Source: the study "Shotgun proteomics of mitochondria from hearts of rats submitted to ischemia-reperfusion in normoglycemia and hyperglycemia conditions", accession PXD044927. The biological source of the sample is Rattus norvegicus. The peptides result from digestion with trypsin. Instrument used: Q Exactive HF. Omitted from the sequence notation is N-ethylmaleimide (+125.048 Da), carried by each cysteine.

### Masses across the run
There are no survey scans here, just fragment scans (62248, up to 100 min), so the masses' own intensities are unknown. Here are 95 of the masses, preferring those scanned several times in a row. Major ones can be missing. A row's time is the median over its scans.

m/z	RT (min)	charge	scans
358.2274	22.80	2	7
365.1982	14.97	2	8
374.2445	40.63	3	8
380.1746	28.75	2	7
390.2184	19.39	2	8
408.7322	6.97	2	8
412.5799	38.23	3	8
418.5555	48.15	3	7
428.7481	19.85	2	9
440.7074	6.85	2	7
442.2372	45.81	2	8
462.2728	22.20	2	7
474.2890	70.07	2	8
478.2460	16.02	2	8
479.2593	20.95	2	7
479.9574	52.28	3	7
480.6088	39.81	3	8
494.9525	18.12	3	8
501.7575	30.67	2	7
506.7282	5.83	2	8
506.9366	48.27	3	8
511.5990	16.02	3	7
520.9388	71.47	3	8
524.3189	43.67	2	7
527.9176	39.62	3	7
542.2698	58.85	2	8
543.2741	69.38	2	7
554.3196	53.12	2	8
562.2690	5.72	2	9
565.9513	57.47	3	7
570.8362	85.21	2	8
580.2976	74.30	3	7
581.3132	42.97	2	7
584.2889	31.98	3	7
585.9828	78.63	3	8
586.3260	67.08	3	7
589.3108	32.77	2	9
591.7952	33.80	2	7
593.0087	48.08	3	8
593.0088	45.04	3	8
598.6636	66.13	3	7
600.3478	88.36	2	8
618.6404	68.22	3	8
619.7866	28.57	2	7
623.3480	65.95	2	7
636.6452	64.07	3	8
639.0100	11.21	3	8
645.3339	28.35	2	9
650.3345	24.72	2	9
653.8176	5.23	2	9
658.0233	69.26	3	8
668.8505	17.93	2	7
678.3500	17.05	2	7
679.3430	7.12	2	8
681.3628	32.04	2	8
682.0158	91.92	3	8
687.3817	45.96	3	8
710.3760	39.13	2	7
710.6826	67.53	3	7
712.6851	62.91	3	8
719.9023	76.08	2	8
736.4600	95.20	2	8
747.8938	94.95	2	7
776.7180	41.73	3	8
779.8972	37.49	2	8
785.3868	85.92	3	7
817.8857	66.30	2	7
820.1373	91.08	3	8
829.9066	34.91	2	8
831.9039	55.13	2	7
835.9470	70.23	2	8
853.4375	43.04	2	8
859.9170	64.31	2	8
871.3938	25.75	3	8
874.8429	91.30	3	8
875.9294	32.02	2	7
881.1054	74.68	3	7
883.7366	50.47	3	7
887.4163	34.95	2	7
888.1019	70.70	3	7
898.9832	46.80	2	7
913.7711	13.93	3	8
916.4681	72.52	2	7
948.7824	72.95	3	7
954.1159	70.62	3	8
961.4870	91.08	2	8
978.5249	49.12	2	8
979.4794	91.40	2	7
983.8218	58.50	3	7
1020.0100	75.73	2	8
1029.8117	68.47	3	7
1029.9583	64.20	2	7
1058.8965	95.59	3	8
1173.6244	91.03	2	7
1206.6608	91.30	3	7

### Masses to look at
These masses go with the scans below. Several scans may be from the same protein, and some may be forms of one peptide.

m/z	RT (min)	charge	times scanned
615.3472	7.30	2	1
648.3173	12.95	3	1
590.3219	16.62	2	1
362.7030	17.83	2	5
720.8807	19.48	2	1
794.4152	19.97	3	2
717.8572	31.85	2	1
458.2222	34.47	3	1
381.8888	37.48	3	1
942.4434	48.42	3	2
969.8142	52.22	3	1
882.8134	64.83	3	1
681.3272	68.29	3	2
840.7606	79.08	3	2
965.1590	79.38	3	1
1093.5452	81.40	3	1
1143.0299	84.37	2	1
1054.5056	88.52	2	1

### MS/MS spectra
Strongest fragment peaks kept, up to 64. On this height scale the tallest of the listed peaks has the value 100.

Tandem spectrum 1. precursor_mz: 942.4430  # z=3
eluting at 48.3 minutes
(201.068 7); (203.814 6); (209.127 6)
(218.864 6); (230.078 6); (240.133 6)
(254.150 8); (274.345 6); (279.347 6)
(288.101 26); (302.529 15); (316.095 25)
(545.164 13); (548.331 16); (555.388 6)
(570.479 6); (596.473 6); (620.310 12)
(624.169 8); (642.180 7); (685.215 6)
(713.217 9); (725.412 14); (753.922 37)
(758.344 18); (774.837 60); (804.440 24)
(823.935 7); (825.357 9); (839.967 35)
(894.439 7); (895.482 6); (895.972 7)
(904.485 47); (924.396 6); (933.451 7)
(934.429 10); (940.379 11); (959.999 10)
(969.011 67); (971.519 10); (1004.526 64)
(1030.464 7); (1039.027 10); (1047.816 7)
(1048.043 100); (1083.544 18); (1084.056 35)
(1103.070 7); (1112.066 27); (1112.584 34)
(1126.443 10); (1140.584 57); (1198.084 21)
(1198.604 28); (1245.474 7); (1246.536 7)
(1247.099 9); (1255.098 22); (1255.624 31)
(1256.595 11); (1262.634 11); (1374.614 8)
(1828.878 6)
Assignments:
y21(2+)	1048.043
y19(2+)	969.011
y20(2+)	1004.526
y24(2+)	1140.584
y18(2+)	904.485
y15(2+)	753.922
y17(2+)	839.967
y23(2+)	1112.066
a2	288.101
b2	316.095
y16(2+)	804.440
y26(2+)	1255.098
y25(2+)	1198.084
y22(2+)	1083.544
y10(2+)	548.331
y14(2+)	725.412
b4	545.164
y19-18(2+)	959.999
y21-18(2+)	1039.027
b7-17	713.217
y18-17(2+)	895.972
y23-18(2+)	1103.070
b6-17	642.180
y18-18(2+)	895.482
internal NN(deam)	230.078
Suggested sequence: SCNN(deam)GGASAEEATGPGAEPIRGPSLVTR with an M+1 precursor
Chance of being right: 90%

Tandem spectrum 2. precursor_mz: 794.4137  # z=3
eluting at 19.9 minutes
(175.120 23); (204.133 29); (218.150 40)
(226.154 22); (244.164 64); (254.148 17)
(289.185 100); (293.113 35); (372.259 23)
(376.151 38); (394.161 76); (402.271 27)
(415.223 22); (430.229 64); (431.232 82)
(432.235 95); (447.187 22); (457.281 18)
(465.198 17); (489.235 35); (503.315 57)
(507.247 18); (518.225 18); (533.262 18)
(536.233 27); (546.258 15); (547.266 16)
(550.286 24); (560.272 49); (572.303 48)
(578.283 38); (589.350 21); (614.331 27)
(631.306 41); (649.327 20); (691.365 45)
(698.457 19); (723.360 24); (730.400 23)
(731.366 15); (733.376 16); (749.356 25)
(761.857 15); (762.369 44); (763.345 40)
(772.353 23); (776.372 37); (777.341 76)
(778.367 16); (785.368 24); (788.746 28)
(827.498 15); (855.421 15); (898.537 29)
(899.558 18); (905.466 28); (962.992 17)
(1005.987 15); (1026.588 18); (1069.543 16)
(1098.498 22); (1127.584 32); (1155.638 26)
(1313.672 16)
Assignments:
y2	244.164
b6	572.303
y9	898.537
y17(2+)	905.466
precursor-17(3+)	788.746
y11	1155.638
y3	372.259
b11	1098.498
y2-18	226.154
y7	698.457
b5	457.281
y10	1026.588
y18(2+)	962.992
b21(2+)	1069.543
b9	855.421
y8	827.498
Suggested sequence: KGSLADGPEENKEQAEVAGVKPK
Chance of being right: 99%

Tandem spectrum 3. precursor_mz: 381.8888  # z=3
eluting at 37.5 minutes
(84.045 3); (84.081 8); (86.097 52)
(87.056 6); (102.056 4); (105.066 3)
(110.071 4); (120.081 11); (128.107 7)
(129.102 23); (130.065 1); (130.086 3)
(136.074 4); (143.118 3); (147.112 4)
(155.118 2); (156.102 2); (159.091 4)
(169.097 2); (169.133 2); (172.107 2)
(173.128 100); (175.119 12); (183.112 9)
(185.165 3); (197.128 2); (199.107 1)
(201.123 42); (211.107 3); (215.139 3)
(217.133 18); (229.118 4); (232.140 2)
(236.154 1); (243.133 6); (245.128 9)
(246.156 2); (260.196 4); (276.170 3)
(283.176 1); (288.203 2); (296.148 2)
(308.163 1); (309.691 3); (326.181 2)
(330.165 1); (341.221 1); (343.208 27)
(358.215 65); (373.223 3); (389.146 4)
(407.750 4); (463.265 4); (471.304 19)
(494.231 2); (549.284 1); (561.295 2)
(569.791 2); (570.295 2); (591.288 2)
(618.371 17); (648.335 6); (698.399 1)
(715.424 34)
Assignments:
a2	173.128
y6(2+)	358.215
imm. L/I	86.097
b2	201.123
y6	715.424
y3	343.208
y4	471.304
internal PF-28	217.133
y5	618.371
y1	175.119
imm. F	120.081
b2-18	183.112
internal PF	245.128
imm. K-17	84.081
internal IE	243.133
internal EV	229.118
imm. E	102.056
y8-18(2+)	463.265
y7(2+)	407.750
internal PFK	373.223
y5(2+)	309.691
internal EV-18	211.107
internal IE-28	215.139
internal FK	276.170
imm. E-18	84.045
y3-17	326.181
internal VP-28	169.133
internal PA	169.097
y3(2+)	172.107
y2	246.156
internal VP	197.128
y4(2+)	236.154
b3	330.165
y6-17	698.399
Suggested sequence: SIEVPFKPAR
Chance of being right: 99%

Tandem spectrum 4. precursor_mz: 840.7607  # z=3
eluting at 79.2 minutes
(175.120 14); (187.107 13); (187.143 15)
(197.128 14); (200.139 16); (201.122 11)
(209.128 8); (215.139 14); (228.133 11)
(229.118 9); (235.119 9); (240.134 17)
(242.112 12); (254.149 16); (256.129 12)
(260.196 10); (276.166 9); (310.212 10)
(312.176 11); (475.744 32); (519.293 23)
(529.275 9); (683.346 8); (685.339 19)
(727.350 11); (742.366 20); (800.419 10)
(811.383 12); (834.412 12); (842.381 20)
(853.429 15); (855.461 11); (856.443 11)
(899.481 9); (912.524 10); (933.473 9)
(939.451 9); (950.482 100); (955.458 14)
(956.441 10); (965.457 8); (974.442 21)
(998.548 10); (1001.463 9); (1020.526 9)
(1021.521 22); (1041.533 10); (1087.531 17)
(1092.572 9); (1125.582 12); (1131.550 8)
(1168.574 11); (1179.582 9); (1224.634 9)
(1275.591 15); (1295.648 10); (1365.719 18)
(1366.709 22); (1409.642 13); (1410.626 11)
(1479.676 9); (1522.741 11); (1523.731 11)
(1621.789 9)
Assignments:
y8	950.482
y8(2+)	475.744
y9	1021.521
y5	685.339
internal AAP	240.134
y7	853.429
y1	175.120
b2	187.107
y13	1409.642
b3-18	256.129
y2	312.176
b9	800.419
b11	998.548
b10	899.481
y15	1621.789
y11	1179.582
Suggested sequence: VSSAAEAAIVVLDDSAAPPAPFEHR
Chance of being right: 99%

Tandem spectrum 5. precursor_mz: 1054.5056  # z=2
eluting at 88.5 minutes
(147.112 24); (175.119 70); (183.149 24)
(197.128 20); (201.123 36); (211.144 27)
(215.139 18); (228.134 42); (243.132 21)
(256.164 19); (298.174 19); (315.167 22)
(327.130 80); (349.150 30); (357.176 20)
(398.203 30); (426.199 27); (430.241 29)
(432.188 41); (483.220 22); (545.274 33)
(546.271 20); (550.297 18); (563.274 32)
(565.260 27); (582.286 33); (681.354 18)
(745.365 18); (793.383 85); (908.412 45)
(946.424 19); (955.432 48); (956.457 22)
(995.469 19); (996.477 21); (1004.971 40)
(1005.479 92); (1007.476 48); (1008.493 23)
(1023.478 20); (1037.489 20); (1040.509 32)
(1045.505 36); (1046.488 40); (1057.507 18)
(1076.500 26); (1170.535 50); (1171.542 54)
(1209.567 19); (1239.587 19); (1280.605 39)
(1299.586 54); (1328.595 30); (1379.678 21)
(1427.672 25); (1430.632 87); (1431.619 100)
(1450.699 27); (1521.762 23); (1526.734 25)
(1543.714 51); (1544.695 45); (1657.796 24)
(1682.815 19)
Assignments:
y12	1430.632
y7	793.383
y1	175.119
y10 13C	1171.542
y11	1299.586
y13	1543.714
y10	1170.535
y9	1007.476
y8	908.412
b4-18	432.188
b5-18	545.274
b5	563.274
b3	349.150
b13	1427.672
y17(2+)	996.477
internal GGEL	357.176
y4	550.297
Suggested sequence: NSFTLIMEYVDGGELFDR with an M+2 precursor
Chance of being right: 99%

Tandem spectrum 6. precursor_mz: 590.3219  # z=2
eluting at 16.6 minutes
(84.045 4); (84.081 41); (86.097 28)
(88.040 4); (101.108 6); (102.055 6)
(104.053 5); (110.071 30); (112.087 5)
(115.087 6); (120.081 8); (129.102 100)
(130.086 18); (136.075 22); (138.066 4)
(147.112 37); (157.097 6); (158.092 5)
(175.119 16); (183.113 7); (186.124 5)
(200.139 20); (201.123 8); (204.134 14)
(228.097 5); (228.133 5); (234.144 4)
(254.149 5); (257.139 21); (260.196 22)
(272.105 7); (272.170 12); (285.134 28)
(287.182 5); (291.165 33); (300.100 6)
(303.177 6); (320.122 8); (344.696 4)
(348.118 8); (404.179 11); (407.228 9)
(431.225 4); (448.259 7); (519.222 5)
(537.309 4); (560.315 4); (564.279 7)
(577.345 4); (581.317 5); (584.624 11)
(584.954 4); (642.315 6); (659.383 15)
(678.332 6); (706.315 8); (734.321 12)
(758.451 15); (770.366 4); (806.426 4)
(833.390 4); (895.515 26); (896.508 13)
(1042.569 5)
Assignments:
imm. H	110.071
b2	285.134
y8	895.515
a2	257.139
y1	175.119
y6	659.383
y7	758.451
b3-18	404.179
imm. F	120.081
y8(2+)	448.259
precursor-18(2+)	581.317
y1-17	158.092
imm. R-17	112.087
y9	1042.569
y5	560.315
Suggested sequence: HFHVVTAVNR
Chance of being right: 99%

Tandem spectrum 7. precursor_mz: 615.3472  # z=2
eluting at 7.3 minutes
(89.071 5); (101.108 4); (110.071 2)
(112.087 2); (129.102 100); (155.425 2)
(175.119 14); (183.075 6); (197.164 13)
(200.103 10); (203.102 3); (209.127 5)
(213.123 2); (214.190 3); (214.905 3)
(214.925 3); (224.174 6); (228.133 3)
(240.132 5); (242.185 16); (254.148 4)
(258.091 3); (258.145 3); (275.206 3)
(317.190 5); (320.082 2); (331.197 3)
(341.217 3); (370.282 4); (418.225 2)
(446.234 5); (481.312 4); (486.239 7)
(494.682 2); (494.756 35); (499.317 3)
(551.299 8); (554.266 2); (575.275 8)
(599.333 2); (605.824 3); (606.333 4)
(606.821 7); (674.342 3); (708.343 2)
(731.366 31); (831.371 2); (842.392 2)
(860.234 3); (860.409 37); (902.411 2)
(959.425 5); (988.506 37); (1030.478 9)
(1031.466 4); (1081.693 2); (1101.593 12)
Assignments:
y9	988.506
y8	860.409
y9(2+)	494.756
y7	731.366
b2	242.185
y1	175.119
y10	1101.593
y10(2+)	551.299
y5	575.275
precursor-17(2+)	606.821
y9-17(2+)	486.239
b2-18	224.174
y3	317.190
internal KE-18	240.132
y4	446.234
a1	101.108
b4-18	481.312
precursor-18(2+)	606.333
b3	370.282
y6	674.342
a2	214.190
b4	499.317
internal KE	258.145
y8-18	842.392
imm. R-17	112.087
Suggested sequence: KIKEGVEEAAR
Chance of being right: 99%

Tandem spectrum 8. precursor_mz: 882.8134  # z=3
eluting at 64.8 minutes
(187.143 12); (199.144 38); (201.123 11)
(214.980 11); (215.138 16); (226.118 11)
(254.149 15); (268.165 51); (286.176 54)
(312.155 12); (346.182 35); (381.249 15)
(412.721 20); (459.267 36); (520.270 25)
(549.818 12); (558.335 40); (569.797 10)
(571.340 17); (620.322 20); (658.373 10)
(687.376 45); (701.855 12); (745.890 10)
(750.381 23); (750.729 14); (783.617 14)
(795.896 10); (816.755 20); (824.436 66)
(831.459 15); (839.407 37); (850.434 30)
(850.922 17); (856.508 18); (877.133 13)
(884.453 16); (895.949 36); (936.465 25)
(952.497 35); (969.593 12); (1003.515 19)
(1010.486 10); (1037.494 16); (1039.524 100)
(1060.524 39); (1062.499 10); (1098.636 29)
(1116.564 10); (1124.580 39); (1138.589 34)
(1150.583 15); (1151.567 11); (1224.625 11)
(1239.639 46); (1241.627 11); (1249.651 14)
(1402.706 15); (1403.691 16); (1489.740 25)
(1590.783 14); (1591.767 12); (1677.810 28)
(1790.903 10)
Assignments:
y10	1039.524
y8	824.436
b3	286.176
b3-18	268.165
y12	1239.639
y7	687.376
y6	558.335
y21(2+)	1124.580
y20(2+)	1060.524
b2	199.144
y16(2+)	839.407
y5	459.267
y17(2+)	895.949
y4	346.182
y9	952.497
y11	1138.589
y16	1677.810
y14	1489.740
y10(2+)	520.270
y8(2+)	412.721
y12(2+)	620.322
y23(3+)	816.755
b8	856.508
internal TL	215.138
y13	1402.706
b4-18	381.249
y15	1590.783
precursor-17(3+)	877.133
b9	969.593
y13(2+)	701.855
internal TL-28	187.143
y23(2+)	1224.625
internal SI	201.123
y15(2+)	795.896
y11(2+)	569.797
y17	1790.903
Suggested sequence: VVSIKDTLISTSYTVSQHEVLGGGR
Chance of being right: 90%

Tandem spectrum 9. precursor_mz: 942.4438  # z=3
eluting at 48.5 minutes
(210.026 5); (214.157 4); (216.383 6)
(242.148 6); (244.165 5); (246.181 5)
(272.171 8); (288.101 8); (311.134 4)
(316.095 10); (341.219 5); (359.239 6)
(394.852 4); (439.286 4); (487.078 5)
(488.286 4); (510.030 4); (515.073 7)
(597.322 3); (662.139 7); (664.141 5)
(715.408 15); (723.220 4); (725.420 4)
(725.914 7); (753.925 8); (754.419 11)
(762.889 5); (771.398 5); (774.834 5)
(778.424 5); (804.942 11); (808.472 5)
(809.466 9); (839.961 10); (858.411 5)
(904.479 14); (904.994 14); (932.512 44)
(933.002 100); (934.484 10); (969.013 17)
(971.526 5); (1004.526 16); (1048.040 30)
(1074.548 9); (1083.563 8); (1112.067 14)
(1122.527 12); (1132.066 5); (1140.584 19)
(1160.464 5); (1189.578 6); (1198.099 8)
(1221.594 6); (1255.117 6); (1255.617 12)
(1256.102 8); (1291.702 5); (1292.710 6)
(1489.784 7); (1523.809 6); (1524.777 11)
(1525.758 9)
Assignments:
y21(2+)	1048.040
y24(2+)	1140.584
y19(2+)	969.013
y20(2+)	1004.526
y18(2+)	904.479
y23(2+)	1112.067
y26(2+) 13C	1255.617
b2	316.095
y17(2+)	839.961
y22-18(2+)	1074.548
y25(2+)	1198.099
y22(2+)	1083.563
y15(2+)	753.925
a2	288.101
y26(2+)	1255.117
y25-17(2+)	1189.578
y24-17(2+)	1132.066
y14(2+)	725.420
Suggested sequence: SCNN(deam)GGASAEEATGPGAEPIRGPSLVTR with an M+1 precursor
Chance of being right: 85%
Alternative assignments: anything else (15%)

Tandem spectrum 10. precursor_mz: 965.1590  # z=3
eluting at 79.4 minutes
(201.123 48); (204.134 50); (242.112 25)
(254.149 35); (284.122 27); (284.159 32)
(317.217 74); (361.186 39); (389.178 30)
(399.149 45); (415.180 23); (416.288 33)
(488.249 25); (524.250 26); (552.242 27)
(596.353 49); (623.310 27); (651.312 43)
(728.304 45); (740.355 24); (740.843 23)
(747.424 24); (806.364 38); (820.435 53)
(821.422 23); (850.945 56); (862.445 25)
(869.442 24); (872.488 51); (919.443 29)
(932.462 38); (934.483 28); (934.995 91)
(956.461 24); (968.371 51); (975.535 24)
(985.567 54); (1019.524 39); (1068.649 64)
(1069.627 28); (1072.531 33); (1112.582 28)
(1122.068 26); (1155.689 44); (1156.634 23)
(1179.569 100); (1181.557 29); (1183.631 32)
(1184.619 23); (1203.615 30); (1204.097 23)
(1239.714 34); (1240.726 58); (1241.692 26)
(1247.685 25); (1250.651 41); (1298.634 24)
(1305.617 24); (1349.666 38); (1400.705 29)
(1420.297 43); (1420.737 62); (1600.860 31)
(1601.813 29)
Assignments:
y3	317.217
y10	1068.649
y2	204.134
y11	1155.689
b6	651.312
y20(2+)	1072.531
y4	416.288
b3	284.159
y15	1600.860
y22(2+)	1203.615
internal PSGF	389.178
internal PSGFY	552.242
y21(2+)	1122.068
internal PSG	242.112
b5	488.249
y16(2+)	869.442
b14(2+)	740.355
Suggested sequence: VPSGFYVGSYVHGEMQSPSLQNLVLGK
Chance of being right: 90%

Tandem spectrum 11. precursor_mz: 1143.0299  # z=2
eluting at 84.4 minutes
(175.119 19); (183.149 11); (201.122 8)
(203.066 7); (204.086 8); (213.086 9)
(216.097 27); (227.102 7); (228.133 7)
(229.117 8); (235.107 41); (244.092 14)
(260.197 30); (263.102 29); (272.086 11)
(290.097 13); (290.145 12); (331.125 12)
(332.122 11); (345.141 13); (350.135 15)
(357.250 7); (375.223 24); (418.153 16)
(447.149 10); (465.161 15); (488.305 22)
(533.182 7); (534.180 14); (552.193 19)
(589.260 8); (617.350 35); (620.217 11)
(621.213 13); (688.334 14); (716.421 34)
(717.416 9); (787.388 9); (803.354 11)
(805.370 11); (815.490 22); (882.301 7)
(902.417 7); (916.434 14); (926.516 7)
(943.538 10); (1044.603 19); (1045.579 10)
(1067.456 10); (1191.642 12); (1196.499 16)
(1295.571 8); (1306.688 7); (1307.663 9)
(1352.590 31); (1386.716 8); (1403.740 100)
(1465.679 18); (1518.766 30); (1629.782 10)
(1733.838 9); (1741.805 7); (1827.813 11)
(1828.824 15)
Assignments:
y12	1403.740
a2	235.107
y5	617.350
y6	716.421
y2	260.197
y13	1518.766
b2	263.102
internal SQ	216.097
y3	375.223
y4	488.305
y7	815.490
y9	1044.603
b5	552.193
b3	350.135
b4	465.161
internal PDFTQV	688.334
internal QD	244.092
b5-18	534.180
internal SDS	290.097
b6-18	621.213
y10	1191.642
internal SQD	331.125
b3-18	332.122
internal SDS-18	272.086
y8	943.538
y14-17	1629.782
b4-18	447.149
y15	1733.838
internal DP	213.086
y12-17	1386.716
internal PDFTQ	589.260
internal VE	229.117
internal VE-28	201.122
y8-17	926.516
internal SD	203.066
internal QV	228.133
b8	882.301
y11	1306.688
Suggested sequence: DFSDSSQDPDFTQVVELDLK
Chance of being right: 99%

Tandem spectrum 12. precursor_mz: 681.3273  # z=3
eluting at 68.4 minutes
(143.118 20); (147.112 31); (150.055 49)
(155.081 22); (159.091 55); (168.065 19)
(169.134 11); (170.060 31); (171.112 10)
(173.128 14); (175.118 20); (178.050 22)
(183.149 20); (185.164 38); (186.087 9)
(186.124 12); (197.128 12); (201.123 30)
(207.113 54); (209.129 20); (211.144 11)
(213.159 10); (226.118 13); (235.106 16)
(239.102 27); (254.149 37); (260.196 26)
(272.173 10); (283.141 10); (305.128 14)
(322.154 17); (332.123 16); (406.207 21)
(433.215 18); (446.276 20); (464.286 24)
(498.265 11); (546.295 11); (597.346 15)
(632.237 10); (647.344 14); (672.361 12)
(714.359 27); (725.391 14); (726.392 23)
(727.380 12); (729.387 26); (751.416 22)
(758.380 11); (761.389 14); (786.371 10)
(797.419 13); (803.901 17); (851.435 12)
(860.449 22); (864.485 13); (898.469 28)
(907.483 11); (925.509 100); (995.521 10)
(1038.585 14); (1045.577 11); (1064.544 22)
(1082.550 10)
Assignments: -
Suggested sequence: no reliable match

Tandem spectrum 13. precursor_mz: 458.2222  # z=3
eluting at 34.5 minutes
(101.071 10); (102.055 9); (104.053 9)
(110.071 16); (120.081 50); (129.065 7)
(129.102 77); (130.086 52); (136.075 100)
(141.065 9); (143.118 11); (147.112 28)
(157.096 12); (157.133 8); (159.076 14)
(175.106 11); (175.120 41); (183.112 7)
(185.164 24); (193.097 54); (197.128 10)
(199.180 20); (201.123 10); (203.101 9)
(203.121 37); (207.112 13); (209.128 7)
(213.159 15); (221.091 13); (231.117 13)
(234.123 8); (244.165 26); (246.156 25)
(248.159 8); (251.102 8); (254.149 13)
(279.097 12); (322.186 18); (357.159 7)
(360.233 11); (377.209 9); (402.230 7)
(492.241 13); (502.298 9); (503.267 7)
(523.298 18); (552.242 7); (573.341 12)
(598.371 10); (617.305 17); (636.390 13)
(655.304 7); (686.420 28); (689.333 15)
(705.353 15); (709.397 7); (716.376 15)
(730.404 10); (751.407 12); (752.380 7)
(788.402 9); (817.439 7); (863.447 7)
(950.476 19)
Assignments:
imm. Y	136.075
y1-18	129.102
y1-17	130.086
imm. F	120.081
y1	147.112
y7	950.476
y4	617.305
y5	716.376
a2	175.106
b2	203.101
y6	863.447
y3	503.267
Suggested sequence: TTGYSFVNCKK
Chance of being right: 99%

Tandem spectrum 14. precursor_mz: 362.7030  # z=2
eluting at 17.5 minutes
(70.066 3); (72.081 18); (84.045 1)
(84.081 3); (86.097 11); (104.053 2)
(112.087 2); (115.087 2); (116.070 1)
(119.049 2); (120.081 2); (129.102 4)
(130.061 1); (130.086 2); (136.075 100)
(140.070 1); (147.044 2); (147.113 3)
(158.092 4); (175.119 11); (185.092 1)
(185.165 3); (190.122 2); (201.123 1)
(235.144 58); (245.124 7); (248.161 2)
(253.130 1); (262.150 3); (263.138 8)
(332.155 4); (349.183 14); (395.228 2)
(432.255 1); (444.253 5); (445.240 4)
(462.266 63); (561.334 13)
Assignments: -
Suggested sequence: unassigned

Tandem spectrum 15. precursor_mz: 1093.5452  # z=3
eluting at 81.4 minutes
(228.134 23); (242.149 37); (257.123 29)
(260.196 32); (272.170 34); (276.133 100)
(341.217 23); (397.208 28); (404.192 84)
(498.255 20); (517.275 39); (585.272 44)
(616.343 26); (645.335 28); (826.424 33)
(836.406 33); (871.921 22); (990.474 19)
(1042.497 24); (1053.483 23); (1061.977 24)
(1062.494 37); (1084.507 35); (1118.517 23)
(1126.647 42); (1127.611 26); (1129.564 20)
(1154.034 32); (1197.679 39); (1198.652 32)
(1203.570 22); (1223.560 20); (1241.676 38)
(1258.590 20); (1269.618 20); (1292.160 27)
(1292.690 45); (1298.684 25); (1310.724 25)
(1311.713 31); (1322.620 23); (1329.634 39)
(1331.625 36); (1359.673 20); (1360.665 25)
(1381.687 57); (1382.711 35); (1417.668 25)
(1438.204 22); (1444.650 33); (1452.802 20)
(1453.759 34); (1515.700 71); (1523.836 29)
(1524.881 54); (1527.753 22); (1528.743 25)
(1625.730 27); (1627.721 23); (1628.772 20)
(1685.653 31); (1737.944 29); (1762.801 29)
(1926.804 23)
Assignments:
b2	276.133
b3	404.192
b4	517.275
internal ALG	242.149
y23(2+)	1331.625
y7	826.424
y20(2+)	1154.034
y14	1762.801
y3	397.208
y13	1625.730
b5	616.343
y9	1042.497
y18(2+)	1061.977
internal QLV	341.217
y19(2+)	1118.517
b18-17(2+)	1053.483
y23-18(2+)	1322.620
y21(2+)	1203.570
y11	1269.618
y4	498.255
y22-18(2+)	1258.590
Suggested sequence: FQQLVQQVALGTMAHCQNLTDQLSTYSK with an M+1 precursor
Chance of being right: 98%

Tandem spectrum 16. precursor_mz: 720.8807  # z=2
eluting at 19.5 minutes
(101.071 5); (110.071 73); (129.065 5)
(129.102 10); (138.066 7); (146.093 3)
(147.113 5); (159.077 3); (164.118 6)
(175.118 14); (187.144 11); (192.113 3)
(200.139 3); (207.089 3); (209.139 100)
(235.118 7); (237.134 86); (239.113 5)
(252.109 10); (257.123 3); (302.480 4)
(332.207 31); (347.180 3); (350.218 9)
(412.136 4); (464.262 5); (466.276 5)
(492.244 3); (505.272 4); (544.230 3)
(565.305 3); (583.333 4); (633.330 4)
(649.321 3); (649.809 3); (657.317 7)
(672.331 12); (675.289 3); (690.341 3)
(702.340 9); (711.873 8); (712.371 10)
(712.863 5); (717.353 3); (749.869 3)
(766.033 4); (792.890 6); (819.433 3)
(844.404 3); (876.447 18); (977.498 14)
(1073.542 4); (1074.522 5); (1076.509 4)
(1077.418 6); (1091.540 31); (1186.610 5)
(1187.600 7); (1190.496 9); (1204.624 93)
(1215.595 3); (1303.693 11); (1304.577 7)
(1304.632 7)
Assignments:
a2	209.139
y12	1204.624
b2	237.134
imm. H	110.071
y11	1091.540
b3-18	332.207
y9	876.447
y10	977.498
y1	175.118
y13	1303.693
precursor-17(2+)	712.371
b3	350.218
precursor-18(2+)	711.873
y12-17	1187.600
b4	464.262
y12-18	1186.610
imm. Q	101.071
y11-17	1074.522
y6	633.330
y5	505.272
y8	819.433
internal TG	159.077
b5	565.305
Suggested sequence: HVLNTGSVQAATSR
Chance of being right: 99%

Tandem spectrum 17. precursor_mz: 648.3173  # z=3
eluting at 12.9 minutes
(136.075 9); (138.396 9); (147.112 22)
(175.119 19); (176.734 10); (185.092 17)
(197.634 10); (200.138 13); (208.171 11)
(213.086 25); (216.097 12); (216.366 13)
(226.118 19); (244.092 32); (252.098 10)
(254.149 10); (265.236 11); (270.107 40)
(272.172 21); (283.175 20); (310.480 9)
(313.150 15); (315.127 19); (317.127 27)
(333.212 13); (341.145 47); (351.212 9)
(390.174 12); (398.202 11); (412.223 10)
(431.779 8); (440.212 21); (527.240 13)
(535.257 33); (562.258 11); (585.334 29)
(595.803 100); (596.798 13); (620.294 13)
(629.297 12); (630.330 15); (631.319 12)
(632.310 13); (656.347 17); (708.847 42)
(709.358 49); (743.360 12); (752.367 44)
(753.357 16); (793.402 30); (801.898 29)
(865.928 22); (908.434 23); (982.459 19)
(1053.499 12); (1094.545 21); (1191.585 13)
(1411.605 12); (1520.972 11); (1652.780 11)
Assignments:
y12(2+)	595.803
b4	341.145
y15(2+)	752.367
y14(2+)	708.847
b3	270.107
internal PGKDH	535.257
y8	793.402
y16(2+)	801.898
b2	213.086
y9	908.434
y18(2+)	865.928
b5	440.212
internal PGK	283.175
y1	175.119
internal PGA	226.118
a2	185.092
y7	656.347
a4	313.150
b6	527.240
y15-18(2+)	743.360
internal PGKD	398.202
b3-18	252.098
Suggested sequence: DPGAVSPEPGKDHAAQGPGR
Chance of being right: 99%

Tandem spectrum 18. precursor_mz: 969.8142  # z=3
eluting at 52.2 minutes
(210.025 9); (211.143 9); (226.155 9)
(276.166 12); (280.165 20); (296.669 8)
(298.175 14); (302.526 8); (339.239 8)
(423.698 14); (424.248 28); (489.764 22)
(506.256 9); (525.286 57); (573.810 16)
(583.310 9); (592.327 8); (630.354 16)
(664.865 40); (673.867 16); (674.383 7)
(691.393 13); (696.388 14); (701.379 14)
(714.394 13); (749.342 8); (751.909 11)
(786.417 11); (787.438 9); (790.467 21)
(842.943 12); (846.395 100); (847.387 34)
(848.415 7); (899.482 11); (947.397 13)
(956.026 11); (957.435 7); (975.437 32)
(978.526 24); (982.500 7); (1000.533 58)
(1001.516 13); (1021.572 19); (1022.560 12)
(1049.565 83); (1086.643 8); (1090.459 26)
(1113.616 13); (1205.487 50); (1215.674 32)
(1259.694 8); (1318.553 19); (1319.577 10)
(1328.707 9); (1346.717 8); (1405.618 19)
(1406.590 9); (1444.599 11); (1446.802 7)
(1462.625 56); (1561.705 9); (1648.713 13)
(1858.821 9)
Assignments:
y8	846.395
b10	1049.565
b10(2+)	525.286
y14	1462.625
y11	1205.487
b13-18(2+)	664.865
y9	975.437
b8(2+)	424.248
y10	1090.459
b9	978.526
b9(2+)	489.764
b7	790.467
internal PLS-18	280.165
a10	1021.572
y12	1318.553
y13	1405.618
b11(2+)	573.810
b12(2+)	630.354
b13(2+)	673.867
internal PLS	298.175
y8(2+)	423.698
y16	1648.713
b6	691.393
b14-18(2+)	714.394
y2	276.166
b16-18(2+)	786.417
y14-18	1444.599
b15(2+)	751.909
y15	1561.705
b13-18	1328.707
y4	506.256
internal PL	211.143
b12	1259.694
b5	592.327
b13	1346.717
y7	749.342
b5(2+)	296.669
y9-18	957.435
b6-17	674.383
Suggested sequence: RLGQHVVGMAPLSVGSLDDEPGGETETR
Chance of being right: 99%

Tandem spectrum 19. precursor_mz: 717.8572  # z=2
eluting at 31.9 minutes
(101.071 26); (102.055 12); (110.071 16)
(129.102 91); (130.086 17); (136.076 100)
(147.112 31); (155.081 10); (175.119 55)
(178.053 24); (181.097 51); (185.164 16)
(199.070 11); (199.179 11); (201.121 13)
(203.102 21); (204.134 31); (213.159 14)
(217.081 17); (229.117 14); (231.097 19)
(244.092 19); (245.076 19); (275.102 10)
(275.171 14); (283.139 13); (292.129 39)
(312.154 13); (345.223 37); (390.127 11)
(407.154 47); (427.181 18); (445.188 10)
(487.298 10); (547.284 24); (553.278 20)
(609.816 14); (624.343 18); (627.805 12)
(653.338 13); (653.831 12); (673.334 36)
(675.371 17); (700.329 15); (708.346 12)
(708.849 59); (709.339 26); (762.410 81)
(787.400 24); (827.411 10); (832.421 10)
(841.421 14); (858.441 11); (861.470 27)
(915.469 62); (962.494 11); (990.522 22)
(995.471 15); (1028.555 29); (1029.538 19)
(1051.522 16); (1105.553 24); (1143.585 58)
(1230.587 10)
Assignments:
y7	762.410
precursor-18(2+)	708.849
y1	175.119
y3	345.223
y8	861.470
precursor-17(2+)	709.339
y5	547.284
y10	1105.553
y9	990.522
y10(2+)	553.278
b4-18	427.181
y6	675.371
b2	217.081
y11(2+)	609.816
b3-18	312.154
y12(2+)	653.338
a1	102.055
b2-18	199.070
b4	445.188
Suggested sequence: ESLDEVSKSDLGR
Chance of being right: 99%

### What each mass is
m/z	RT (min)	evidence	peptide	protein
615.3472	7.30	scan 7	KIKEGVEEAAR	Timm44
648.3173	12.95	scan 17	DPGAVSPEPGKDHAAQGPGR	Mylk3
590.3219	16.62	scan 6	HFHVVTAVNR	Mylk3
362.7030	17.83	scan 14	unknown	-
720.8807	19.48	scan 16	HVLNTGSVQAATSR	Mylk3
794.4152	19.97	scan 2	KGSLADGPEENKEQAEVAGVKPK	Mylk3
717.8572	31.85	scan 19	ESLDEVSKSDLGR	Timm44
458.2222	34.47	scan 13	TTGYSFVNCKK	Tsfm
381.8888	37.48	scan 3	SIEVPFKPAR	Aco1
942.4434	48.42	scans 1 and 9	SCNN(deam)GGASAEEATGPGAEPIRGPSLVTR with an M+1 precursor	Mylk3
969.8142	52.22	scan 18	RLGQHVVGMAPLSVGSLDDEPGGETETR	Tsfm
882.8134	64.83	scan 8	VVSIKDTLISTSYTVSQHEVLGGGR	Mylk3
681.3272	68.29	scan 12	unknown	-
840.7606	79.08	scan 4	VSSAAEAAIVVLDDSAAPPAPFEHR	Mylk3
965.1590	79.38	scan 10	VPSGFYVGSYVHGEMQSPSLQNLVLGK	Tsfm
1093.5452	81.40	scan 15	FQQLVQQVALGTMAHCQNLTDQLSTYSK with an M+1 precursor	Tsfm
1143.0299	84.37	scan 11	DFSDSSQDPDFTQVVELDLK	Aco1
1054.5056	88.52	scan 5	NSFTLIMEYVDGGELFDR with an M+2 precursor	Mylk3

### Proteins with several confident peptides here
- Scans 1, 2, 4, 5, 6, 8, 9, 16 and 17: 8 peptides of Myosin light chain kinase 3 (Mylk3, E9PT87). These scans cover residues 153-189, 373-400, 417-436, 443-492, 550-567 and 769-778 of its 786 residues.
- Scans 3 and 11: 2 peptides of Cytoplasmic aconitate hydratase (Aco1, Q63270). These scans cover residues 73-82 and 345-364 of its 889 residues.
- Scans 7 and 19: 2 peptides of Mitochondrial import inner membrane translocase subunit TIM44 (Timm44, O35094). These scans cover residues 132-155 of its 453 residues.
- Scans 10, 13, 15 and 18: 4 peptides of Elongation factor Ts, mitochondrial (Tsfm, Q9QYU2). These scans cover residues 55-65, 133-160, 206-232 and 254-281 of its 324 residues.